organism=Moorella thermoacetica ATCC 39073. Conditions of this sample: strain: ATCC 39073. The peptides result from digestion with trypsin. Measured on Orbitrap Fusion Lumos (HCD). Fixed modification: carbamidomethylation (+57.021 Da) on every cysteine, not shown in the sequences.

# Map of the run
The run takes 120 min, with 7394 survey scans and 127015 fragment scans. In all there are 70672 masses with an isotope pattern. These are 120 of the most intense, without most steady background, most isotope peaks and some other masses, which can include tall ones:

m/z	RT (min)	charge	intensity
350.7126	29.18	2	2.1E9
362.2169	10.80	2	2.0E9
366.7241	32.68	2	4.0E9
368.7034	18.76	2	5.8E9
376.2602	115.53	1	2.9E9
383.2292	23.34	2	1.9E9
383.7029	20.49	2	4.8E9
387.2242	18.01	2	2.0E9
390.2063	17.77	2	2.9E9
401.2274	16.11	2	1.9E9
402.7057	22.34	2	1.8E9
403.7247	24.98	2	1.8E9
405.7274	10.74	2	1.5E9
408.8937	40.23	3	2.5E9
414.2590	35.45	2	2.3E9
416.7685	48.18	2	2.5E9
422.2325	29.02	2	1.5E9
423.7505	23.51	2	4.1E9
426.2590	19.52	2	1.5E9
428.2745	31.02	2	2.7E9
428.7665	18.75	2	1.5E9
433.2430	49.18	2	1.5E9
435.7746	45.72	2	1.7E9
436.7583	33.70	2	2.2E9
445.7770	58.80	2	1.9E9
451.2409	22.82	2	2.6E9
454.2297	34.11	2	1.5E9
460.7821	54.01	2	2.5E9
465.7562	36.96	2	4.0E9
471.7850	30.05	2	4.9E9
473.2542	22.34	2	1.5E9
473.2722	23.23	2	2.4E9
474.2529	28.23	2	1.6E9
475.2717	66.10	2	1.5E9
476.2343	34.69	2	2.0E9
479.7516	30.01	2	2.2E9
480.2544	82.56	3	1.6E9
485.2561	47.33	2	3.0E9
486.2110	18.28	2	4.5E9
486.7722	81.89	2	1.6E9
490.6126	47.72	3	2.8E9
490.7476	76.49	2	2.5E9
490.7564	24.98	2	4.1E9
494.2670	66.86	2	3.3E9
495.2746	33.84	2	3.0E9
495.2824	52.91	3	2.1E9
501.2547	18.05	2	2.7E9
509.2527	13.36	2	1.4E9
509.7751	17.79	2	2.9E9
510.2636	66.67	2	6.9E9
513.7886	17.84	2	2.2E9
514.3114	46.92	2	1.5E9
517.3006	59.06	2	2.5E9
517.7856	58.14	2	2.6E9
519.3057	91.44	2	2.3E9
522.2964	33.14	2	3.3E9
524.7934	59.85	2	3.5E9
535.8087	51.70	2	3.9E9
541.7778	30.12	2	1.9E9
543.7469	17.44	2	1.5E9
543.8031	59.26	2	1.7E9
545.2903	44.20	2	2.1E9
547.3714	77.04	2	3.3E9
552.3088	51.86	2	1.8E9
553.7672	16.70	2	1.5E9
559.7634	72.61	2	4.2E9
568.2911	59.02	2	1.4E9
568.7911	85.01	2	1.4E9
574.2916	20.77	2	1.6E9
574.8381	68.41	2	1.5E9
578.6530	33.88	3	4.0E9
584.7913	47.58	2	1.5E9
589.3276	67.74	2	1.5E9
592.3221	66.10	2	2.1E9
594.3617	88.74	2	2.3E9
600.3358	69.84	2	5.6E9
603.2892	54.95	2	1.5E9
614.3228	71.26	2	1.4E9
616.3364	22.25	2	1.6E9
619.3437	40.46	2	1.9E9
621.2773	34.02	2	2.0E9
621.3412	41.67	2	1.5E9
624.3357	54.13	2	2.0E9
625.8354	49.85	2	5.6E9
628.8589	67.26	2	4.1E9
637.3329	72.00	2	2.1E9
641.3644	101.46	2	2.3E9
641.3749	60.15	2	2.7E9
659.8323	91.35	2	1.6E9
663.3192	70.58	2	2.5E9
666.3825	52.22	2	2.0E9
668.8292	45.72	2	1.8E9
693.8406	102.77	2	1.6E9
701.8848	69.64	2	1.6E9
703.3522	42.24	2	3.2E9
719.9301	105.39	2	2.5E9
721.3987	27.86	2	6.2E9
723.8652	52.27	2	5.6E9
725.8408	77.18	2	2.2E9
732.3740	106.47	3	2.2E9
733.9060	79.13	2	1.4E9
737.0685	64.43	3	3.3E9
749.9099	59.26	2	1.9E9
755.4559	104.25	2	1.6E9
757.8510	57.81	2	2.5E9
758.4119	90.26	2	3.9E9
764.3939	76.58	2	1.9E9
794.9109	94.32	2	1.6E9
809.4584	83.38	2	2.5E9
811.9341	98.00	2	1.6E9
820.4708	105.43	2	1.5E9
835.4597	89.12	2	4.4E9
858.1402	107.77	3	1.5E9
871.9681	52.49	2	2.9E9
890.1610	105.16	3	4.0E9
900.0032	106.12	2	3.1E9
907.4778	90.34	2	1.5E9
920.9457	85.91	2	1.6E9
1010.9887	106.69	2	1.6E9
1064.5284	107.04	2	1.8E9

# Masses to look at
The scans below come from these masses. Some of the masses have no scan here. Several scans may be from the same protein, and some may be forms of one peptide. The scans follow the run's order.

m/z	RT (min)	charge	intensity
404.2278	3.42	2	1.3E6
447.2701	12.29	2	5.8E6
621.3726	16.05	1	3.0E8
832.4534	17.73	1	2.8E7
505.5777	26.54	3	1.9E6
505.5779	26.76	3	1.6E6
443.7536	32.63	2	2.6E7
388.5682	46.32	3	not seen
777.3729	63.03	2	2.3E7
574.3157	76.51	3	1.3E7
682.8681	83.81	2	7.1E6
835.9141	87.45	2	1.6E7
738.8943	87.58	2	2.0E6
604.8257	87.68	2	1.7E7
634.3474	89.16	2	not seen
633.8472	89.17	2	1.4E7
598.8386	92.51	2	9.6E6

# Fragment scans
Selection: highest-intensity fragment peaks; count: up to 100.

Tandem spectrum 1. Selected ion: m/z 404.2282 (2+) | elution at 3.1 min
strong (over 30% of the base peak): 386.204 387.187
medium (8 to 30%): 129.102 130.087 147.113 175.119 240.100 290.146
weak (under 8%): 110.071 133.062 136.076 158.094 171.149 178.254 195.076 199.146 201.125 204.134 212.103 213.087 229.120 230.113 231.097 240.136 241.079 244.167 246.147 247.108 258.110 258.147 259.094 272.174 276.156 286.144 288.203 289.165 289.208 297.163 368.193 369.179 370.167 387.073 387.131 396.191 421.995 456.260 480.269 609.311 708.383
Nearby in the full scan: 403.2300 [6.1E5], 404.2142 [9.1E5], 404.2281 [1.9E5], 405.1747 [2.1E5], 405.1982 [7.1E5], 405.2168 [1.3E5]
Marked peaks: y1 175.119 | y2 272.174 | y4 480.269 | y5 609.311 | y6 708.383 | b2 199.146 | y1-NH3 158.094 | a2 171.149 | imm H 110.071
Peptide: VVEAHPR
How sure: 0.90
Not ruled out: -

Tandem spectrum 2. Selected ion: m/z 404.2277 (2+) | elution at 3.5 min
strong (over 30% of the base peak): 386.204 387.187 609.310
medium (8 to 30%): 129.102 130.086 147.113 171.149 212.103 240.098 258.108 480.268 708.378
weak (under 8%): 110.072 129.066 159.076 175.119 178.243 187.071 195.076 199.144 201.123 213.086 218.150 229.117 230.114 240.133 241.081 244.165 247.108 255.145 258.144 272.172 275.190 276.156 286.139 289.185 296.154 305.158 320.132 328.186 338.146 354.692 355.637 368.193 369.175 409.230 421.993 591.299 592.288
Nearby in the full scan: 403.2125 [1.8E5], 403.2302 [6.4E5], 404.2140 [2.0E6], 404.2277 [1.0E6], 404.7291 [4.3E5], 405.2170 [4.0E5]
The same precursor as scan 1 and at about the same time. The peaks in common include scan 1's b2, y1, y2, y4, y5 and y6.
Marked peaks: y1 175.119 | y2 272.172 | y3 409.230 | y4 480.268 | y5 609.310 | y5++ 305.158 | y6 708.378 | y6++ 354.692 | b2 199.144 | b3 328.186 | y2-NH3 255.145 | y5-H2O 591.299 | y5-NH3 592.288 | y5-H2O++ 296.154 | a2 171.149 | internal EAH 338.146 | imm H 110.072
Peptide: VVEAHPR
How sure: 0.99
Not ruled out: -

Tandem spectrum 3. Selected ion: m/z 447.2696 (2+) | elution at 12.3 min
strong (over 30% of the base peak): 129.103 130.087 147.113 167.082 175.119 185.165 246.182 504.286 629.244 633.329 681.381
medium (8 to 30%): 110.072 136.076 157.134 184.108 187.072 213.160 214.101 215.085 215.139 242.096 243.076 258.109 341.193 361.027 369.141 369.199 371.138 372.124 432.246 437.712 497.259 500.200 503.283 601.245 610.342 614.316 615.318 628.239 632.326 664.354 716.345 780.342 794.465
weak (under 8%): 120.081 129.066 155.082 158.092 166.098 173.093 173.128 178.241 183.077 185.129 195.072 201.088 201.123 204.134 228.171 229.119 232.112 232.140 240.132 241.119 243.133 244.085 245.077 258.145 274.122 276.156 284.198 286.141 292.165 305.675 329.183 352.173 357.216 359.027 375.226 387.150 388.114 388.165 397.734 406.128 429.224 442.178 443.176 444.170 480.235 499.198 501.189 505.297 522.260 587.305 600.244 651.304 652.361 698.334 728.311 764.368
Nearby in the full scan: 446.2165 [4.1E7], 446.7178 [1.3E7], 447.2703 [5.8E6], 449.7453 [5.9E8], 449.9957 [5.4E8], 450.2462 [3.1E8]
Marked peaks: y1 175.119 | y2 232.140 | y3 369.199 | y4 497.259 | y5 610.342 | y5++ 305.675 | y6 681.381 | y6++ 341.193 | y7 794.465 | y7++ 397.734 | b2 213.160 | b3 284.198 | y1-NH3 158.092 | y3-NH3 352.173 | y4-NH3 480.235 | y6-NH3 664.354 | a2 185.165 | imm H 110.072
Peptide: VIALQHGR
How sure: 0.99
Not ruled out: -

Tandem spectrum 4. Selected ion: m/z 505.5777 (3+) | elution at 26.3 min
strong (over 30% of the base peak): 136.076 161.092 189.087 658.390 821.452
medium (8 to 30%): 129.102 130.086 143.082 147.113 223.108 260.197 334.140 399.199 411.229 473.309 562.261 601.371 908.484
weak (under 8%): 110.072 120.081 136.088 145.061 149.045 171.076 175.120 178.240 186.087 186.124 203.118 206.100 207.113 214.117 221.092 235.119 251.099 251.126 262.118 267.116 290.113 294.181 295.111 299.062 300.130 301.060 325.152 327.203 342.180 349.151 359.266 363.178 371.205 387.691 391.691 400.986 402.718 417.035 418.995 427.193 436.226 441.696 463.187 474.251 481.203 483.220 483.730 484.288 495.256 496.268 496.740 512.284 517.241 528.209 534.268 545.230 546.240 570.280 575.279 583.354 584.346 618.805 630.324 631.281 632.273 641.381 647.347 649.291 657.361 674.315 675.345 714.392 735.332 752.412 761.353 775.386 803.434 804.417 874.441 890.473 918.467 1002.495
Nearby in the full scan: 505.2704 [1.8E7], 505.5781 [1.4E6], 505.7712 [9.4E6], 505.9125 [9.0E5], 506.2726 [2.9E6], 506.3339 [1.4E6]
Marked peaks: y1 175.120 | y6 674.315 | y7 761.353 | y8 874.441 | y9 1002.495 | y10++ 570.280 | y11++ 618.805 | a2 251.126 | imm H 110.072 | imm F 120.081
Peptide: MFPHQLSGGEQQR
How sure: 0.90
Not ruled out: -

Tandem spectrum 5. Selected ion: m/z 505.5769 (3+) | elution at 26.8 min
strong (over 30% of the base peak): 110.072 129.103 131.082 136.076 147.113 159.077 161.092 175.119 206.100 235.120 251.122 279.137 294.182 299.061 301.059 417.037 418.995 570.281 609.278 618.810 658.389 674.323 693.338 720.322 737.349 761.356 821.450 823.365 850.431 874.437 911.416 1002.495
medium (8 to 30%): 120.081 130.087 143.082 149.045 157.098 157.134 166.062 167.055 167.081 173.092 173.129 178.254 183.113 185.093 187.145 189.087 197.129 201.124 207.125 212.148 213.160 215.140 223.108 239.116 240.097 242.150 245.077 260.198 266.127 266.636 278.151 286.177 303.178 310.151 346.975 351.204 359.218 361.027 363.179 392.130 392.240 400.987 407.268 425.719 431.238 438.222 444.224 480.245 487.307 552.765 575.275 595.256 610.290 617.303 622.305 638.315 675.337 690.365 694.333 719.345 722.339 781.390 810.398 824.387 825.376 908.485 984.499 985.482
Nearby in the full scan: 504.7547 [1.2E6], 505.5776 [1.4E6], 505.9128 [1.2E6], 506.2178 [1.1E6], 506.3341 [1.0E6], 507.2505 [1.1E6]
Same precursor as scan 4 and at about the same time. Shared peaks include that scan's y1, y6, y7, y8, y9, y10++ and y11++.
Marked peaks: y1 175.119 | y2 303.178 | y3 431.238 | y5 617.303 | y6 674.323 | y7 761.356 | y8 874.437 | y9 1002.495 | y10++ 570.281 | y11++ 618.810 | y9-NH3 985.482 | y11-NH3++ 610.290 | b6-NH3 737.349 | a2 251.122 | internal PHQ 363.179 | imm H 110.072 | imm F 120.081
Peptide: MFPHQLSGGEQQR
How sure: 0.99
Not ruled out: -

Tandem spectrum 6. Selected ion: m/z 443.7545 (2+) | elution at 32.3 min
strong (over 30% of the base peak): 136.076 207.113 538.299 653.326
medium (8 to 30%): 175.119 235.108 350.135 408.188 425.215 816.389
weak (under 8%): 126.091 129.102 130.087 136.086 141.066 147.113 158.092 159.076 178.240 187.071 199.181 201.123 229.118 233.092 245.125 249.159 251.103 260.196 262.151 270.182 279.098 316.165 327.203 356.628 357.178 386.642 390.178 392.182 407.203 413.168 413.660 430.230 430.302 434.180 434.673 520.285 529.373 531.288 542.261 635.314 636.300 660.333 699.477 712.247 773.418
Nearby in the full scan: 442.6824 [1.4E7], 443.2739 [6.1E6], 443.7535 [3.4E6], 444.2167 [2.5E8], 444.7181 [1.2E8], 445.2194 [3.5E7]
Marked peaks: y1 175.119 | y4 531.288 | y5 660.333 | y6 773.418 | y1-NH3 158.092 | a2 199.181
Peptide: LLEEINR
How sure: 0.90
Not ruled out: -

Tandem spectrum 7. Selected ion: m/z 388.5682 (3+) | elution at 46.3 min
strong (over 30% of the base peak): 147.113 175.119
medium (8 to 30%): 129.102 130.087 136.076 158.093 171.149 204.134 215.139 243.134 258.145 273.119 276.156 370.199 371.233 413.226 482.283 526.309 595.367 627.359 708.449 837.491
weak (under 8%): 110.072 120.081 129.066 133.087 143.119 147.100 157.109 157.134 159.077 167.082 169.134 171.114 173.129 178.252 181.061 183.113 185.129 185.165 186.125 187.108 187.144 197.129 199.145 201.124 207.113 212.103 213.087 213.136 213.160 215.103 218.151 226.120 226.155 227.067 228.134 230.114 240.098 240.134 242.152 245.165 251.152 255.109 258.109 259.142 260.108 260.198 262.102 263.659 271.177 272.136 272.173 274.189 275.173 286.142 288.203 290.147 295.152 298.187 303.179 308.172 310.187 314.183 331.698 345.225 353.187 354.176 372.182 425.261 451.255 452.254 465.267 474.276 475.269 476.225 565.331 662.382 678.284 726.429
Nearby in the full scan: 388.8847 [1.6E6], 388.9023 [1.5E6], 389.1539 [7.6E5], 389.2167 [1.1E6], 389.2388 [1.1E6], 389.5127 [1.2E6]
Marked peaks: y1 175.119 | y2 288.203 | y3 425.261 | y3++ 213.136 | y4 482.283 | y5 595.367 | y5++ 298.187 | y6 708.449 | y7 837.491 | b2 199.145 | y1-H2O 157.109 | y1-NH3 158.093 | y2-NH3 271.177 | y8-H2O++ 474.276 | a2 171.149 | internal LGH 308.172 | imm H 110.072
Peptide: VVQELLGHIR
How sure: 0.99
Not ruled out: -

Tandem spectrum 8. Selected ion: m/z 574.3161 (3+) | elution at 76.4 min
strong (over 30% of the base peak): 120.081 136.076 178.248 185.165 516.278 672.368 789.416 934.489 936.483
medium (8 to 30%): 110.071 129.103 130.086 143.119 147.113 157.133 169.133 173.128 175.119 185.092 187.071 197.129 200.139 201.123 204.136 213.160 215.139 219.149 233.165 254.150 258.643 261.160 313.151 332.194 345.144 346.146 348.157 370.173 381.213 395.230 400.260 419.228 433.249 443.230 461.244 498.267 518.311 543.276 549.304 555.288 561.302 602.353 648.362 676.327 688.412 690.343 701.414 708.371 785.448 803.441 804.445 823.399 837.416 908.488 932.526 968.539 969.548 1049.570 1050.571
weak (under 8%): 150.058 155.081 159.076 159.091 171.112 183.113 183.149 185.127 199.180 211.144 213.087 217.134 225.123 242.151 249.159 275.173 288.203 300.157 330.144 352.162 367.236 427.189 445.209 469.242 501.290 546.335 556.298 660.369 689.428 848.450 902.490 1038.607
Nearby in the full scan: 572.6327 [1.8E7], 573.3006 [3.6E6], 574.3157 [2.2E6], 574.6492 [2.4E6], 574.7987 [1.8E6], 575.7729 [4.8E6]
Marked peaks: y1 147.113 | y2 204.136 | y3 275.173 | y4 332.194 | y5 419.228 | y6 516.278 | y6++ 258.643 | y8 672.368 | y9 785.448 | y10 932.526 | b5 543.276 | b6 690.343 | b7 789.416 | b8 936.483 | b9 1049.570 | y1-H2O 129.103 | y1-NH3 130.086 | y6-H2O 498.267 | y7-H2O 555.288 | a2 201.123 | a8 908.488 | internal VGP 254.150 | internal PSGA 313.151 | internal LVGP 367.236 | internal PSGAG 370.173 | imm F 120.081 | b9 isotope 1050.571
Peptide: IDKGEFVFLVGPSGAGK
How sure: 0.99
Not ruled out: -
Further peaks fit a co-eluting peptide: IVMDAVPFVR/2 at m/z 573.82, with y1 175.119 | b2 213.160 | y4 518.311 | y6 688.412 | y7 803.441 | y8 934.489

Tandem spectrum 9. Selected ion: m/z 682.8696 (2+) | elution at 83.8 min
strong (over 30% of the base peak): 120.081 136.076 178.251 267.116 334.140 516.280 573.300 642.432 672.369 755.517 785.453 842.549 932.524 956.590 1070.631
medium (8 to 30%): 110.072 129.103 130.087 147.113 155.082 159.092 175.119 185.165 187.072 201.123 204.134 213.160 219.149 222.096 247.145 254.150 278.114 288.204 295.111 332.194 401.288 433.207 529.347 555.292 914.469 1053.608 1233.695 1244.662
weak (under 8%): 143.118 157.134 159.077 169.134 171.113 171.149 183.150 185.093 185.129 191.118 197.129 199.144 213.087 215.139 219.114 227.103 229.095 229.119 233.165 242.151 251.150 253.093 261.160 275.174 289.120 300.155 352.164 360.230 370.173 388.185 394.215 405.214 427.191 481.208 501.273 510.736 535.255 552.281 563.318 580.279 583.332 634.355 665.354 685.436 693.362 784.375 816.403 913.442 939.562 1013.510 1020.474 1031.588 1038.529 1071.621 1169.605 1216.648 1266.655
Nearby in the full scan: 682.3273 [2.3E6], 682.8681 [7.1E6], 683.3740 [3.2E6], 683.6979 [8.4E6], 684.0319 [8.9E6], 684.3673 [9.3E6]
Relative to scan 8, the neutral mass is about 356.20 Da lighter. The peaks in common include that scan's y1, y2, y3, y4, y6, y8, y9 and y10. Moved by the same mass: that scan's b5 to 187.072 (b2 here), b6 to 334.140 (b3 here), b7 to 433.207 (b4 here), b8 to 580.279 (b5 here), b9 to 693.362 (b6 here).
Marked peaks: y1 147.113 | y2 204.134 | y3 275.174 | y4 332.194 | y6 516.280 | y7 573.300 | y8 672.369 | y9 785.453 | y10 932.524 | y11 1031.588 | b2 187.072 | b3 334.140 | b4 433.207 | b5 580.279 | b6 693.362 | y1-H2O 129.103 | y1-NH3 130.087 | y7-H2O 555.292 | a2 159.077 | a4 405.214 | a5 552.281 | internal VGP 254.150 | internal VFL 360.230 | internal PSGAG 370.173 | internal FVF 394.215 | imm F 120.081
Peptide: GEFVFLVGPSGAGK
How sure: 0.90
Not ruled out: -

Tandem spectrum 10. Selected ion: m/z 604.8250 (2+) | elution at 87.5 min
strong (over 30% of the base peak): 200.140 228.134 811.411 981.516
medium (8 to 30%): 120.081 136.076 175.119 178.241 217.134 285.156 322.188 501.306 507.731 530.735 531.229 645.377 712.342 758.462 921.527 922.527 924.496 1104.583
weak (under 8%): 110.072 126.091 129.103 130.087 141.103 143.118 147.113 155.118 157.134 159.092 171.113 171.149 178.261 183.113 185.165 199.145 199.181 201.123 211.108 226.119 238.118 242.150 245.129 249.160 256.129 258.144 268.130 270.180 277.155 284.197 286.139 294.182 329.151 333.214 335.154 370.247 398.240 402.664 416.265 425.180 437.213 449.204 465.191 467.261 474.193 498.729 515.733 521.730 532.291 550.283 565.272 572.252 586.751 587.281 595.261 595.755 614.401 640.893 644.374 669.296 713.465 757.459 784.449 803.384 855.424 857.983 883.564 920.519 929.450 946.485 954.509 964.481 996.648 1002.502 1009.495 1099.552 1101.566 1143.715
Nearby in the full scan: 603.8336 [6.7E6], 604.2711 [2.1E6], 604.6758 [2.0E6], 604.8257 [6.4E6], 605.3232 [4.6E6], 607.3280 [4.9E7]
Marked peaks: y1 175.119 | y2 322.188 | y3 437.213 | y4 565.272 | y5 712.342 | y6 811.411 | y7 924.496 | y8 981.516 | b2 228.134 | b3 285.156 | b4 398.240 | b6 644.374 | y8-NH3 964.481 | b2-NH3 211.108 | b3-NH3 268.130 | a2 200.140 | a4 370.247 | internal IG-CO 143.118 | internal IG 171.113 | internal GIV 270.180 | internal IGI 284.197 | imm F 120.081
Peptide: NIGIVFQDFR
How sure: 0.99
Not ruled out: -

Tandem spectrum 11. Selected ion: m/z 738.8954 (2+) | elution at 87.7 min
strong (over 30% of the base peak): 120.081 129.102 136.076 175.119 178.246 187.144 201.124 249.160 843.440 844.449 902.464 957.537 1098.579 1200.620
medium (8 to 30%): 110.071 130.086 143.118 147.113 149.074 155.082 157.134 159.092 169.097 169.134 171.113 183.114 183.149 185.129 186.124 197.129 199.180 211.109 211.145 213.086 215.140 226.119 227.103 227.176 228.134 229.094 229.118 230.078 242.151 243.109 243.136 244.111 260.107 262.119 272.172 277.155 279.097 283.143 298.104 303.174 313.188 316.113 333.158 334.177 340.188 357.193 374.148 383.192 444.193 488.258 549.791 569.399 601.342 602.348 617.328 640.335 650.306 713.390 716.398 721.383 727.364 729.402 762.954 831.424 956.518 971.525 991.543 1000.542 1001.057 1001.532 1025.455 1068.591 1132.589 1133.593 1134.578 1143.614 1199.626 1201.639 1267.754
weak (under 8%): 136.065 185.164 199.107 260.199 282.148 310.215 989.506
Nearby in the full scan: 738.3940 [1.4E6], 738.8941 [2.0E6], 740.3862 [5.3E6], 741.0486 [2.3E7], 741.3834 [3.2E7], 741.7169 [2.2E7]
Marked peaks: y1 175.119 | y2 303.174 | y4 488.258 | y5 601.342 | y6 729.402 | y7 843.440 | y8 956.518 | y10 1199.626 | b2 277.155 | b3 334.177 | a2 249.160 | imm Y 136.076 | imm W 159.092 | y5 isotope 602.348 | y7 isotope 844.449 | y10 isotope 1200.620
Peptide: YLGWLNQLGQQR as its M+1 isotope
How sure: 0.98
Not ruled out: -

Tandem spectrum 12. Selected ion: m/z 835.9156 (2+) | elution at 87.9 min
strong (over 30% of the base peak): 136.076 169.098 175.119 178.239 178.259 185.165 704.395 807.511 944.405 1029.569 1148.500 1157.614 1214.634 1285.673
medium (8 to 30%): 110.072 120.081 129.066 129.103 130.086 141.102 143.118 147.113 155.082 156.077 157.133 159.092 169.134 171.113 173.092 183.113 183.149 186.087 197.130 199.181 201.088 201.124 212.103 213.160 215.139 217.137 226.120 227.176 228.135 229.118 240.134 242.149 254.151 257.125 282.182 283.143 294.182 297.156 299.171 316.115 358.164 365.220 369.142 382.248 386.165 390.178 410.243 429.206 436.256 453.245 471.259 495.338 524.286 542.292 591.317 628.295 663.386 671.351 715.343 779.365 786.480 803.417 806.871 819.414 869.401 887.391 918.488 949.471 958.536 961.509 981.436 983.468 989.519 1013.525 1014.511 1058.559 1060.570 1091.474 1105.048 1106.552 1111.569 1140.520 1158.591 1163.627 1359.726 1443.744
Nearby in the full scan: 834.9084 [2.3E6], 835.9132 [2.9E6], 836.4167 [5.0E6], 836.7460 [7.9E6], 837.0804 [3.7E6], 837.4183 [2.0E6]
Marked peaks: y1 175.119 | y5 704.395 | y6 819.414 | y7 918.488 | y8 989.519 | y9 1060.570 | y10 1157.614 | y11 1214.634 | y12 1285.673 | b2 129.066 | b3 257.125 | b4 386.165 | b4-NH3 369.142 | internal AGP 226.120 | internal PAA 240.134 | internal AAV 242.149 | internal AGPA 297.156 | imm W 159.092
Peptide: AGQEAGPAAVDIWMVR
How sure: 0.90
Not ruled out: -
Further peaks fit a co-eluting peptide: ILDEAVAGDNIGTLLR/2 at m/z 835.46, with b2 227.176 | y7 786.480 | y9 958.536 | y10 1029.569 | b11 1111.569 | y14 1443.744

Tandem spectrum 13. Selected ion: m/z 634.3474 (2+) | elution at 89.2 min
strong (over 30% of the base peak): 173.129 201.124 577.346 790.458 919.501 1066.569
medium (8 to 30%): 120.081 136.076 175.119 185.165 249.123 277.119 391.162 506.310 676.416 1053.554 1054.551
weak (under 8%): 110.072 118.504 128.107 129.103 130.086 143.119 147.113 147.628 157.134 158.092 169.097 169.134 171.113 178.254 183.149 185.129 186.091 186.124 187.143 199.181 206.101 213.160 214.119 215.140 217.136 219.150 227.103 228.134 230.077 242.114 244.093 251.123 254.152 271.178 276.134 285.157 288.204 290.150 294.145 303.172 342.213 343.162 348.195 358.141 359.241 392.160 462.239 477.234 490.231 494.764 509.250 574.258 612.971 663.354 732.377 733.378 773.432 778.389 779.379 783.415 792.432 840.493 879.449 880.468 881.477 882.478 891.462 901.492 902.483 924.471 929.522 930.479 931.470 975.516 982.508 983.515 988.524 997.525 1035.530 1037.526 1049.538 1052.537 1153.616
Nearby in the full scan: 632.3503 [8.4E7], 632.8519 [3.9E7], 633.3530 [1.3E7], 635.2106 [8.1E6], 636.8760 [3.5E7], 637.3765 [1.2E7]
Marked peaks: y1 175.119 | y2 288.204 | y3 359.241 | y4 506.310 | y5 577.346 | y6 676.416 | y7 790.458 | y8 919.501 | y9 1066.569 | b2 201.124 | b3 348.195 | b4 477.234 | y1-NH3 158.092 | y2-NH3 271.178 | y3-NH3 342.213 | y7-NH3 773.432 | y8-H2O 901.492 | y8-NH3 902.483 | y9-NH3 1049.538 | a2 173.129 | internal VA-CO 143.119 | internal AL-CO 157.134 | internal VA 171.113 | internal AL 185.129 | internal NV-CO 186.124 | internal NV 214.119 | internal EN 244.093 | internal FE-CO 249.123 | internal FE 277.119 | internal NVA 285.157 | internal AFA 290.150 | internal ENV 343.162 | internal FEN 391.162 | internal VFEN 490.231 | imm F 120.081
Peptide: TVFENVAFALR as its M+1 isotope
How sure: 0.99
Not ruled out: -

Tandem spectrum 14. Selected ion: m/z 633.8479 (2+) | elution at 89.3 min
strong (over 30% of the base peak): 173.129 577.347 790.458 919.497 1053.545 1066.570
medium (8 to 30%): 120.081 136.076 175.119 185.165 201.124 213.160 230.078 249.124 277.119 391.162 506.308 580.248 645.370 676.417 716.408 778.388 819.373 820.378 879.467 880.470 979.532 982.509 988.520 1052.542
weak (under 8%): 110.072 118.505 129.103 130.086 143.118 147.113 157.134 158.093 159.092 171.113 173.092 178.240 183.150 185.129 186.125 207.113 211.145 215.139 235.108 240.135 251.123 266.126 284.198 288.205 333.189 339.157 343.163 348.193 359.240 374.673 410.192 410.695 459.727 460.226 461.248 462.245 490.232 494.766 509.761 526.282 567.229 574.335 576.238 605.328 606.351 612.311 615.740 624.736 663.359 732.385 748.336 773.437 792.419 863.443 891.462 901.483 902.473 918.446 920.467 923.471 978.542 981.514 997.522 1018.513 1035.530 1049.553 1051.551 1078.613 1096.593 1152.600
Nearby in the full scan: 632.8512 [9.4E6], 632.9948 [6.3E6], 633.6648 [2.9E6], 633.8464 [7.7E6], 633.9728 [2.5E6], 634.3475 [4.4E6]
Marked peaks: y1 175.119 | y2 288.205 | y3 359.240 | y4 506.308 | y5 577.347 | y6 676.417 | y7 790.458 | y8 919.497 | y9 1066.570 | b2 201.124 | b3 348.193 | y1-NH3 158.093 | y7-NH3 773.437 | y8-H2O 901.483 | y8-NH3 902.473 | a2 173.129 | internal VA-CO 143.118 | internal AL-CO 157.134 | internal VA 171.113 | internal AL 185.129 | internal FE-CO 249.124 | internal FE 277.119 | internal ENV 343.163 | internal FEN 391.162 | internal VFEN 490.232 | imm F 120.081
Peptide: TVFENVAFALR
How sure: 0.99
Not ruled out: -
Further peaks fit a co-eluting peptide: HQAGADPAAVVYAAIQSAR/3 at m/z 632.66, with b2 266.126 | y3 333.189 | y4 461.248 | y5 574.335 | b6 580.248 | y6 645.370 | y7 716.408 | b8 748.336 | b9 819.373 | y8 879.467 | b10 918.446 | y9 978.542

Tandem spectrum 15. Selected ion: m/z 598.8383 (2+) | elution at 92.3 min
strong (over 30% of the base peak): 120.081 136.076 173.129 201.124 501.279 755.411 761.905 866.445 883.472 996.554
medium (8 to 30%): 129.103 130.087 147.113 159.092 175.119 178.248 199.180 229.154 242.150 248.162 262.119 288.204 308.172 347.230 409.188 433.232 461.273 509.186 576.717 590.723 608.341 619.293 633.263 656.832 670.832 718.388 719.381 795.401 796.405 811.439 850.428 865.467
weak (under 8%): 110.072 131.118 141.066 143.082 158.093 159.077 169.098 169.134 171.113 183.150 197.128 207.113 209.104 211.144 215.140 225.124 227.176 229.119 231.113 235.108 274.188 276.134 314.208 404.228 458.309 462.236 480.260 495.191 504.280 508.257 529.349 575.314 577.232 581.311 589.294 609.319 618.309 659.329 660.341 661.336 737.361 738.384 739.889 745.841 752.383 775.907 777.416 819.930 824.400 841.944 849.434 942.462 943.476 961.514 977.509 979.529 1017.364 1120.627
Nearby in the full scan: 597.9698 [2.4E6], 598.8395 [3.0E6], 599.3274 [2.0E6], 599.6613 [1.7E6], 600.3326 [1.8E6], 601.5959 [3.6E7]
Marked peaks: y1 147.113 | y2 248.162 | y3 347.230 | y4 461.273 | y5 608.341 | y6 755.411 | y7 883.472 | y8 996.554 | b2 201.124 | b3 314.208 | y1-H2O 129.103 | y1-NH3 130.087 | y6-NH3 738.384 | y7-H2O 865.467 | y7-NH3 866.445 | y7-H2O++ 433.232 | y8-NH3 979.529 | b6-H2O 718.388 | b6-NH3 719.381 | a2 173.129 | internal LI-CO 199.180 | internal LI 227.176 | internal IQ 242.150 | internal FN 262.119 | internal QF 276.134 | internal FFN 409.188 | internal FNVT 462.236 | internal FFNV 508.257 | imm F 120.081
Peptide: SLIQFFNVTK
How sure: 0.99
Not ruled out: -

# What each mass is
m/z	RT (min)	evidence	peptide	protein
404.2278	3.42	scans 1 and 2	VVEAHPR	ftsE
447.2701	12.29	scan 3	VIALQHGR	ftsE
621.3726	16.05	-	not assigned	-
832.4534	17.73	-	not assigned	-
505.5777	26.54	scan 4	MFPHQLSGGEQQR	ftsE
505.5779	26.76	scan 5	MFPHQLSGGEQQR	ftsE
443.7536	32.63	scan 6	LLEEINR	ftsE
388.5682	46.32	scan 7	VVQELLGHIR	xerC
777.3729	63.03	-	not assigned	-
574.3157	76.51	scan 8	IDKGEFVFLVGPSGAGK	ftsE
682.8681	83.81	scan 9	GEFVFLVGPSGAGK	ftsE
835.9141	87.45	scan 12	AGQEAGPAAVDIWMVR	xerC
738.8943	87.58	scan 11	YLGWLNQLGQQR as its M+1 isotope	xerC
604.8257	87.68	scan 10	NIGIVFQDFR	ftsE
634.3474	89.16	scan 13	TVFENVAFALR as its M+1 isotope	ftsE
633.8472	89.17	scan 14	TVFENVAFALR	ftsE
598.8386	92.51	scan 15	SLIQFFNVTK	ftsE

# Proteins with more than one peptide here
- Scans 1, 2, 3, 4, 5, 6, 8, 9, 10, 13, 14 and 15: 9 peptides of Cell division ATP-binding protein FtsE (ftsE, Q2RLW0). These scans cover residues 21-30, 46-62, 101-110, 116-133, 154-166, 200-206 and 228-235 of its 249 residues.
- Scans 7, 11 and 12: 3 peptides of Tyrosine recombinase XerC (xerC, Q2RJP7). These scans cover residues 46-61, 63-74 and 269-278 of its 313 residues.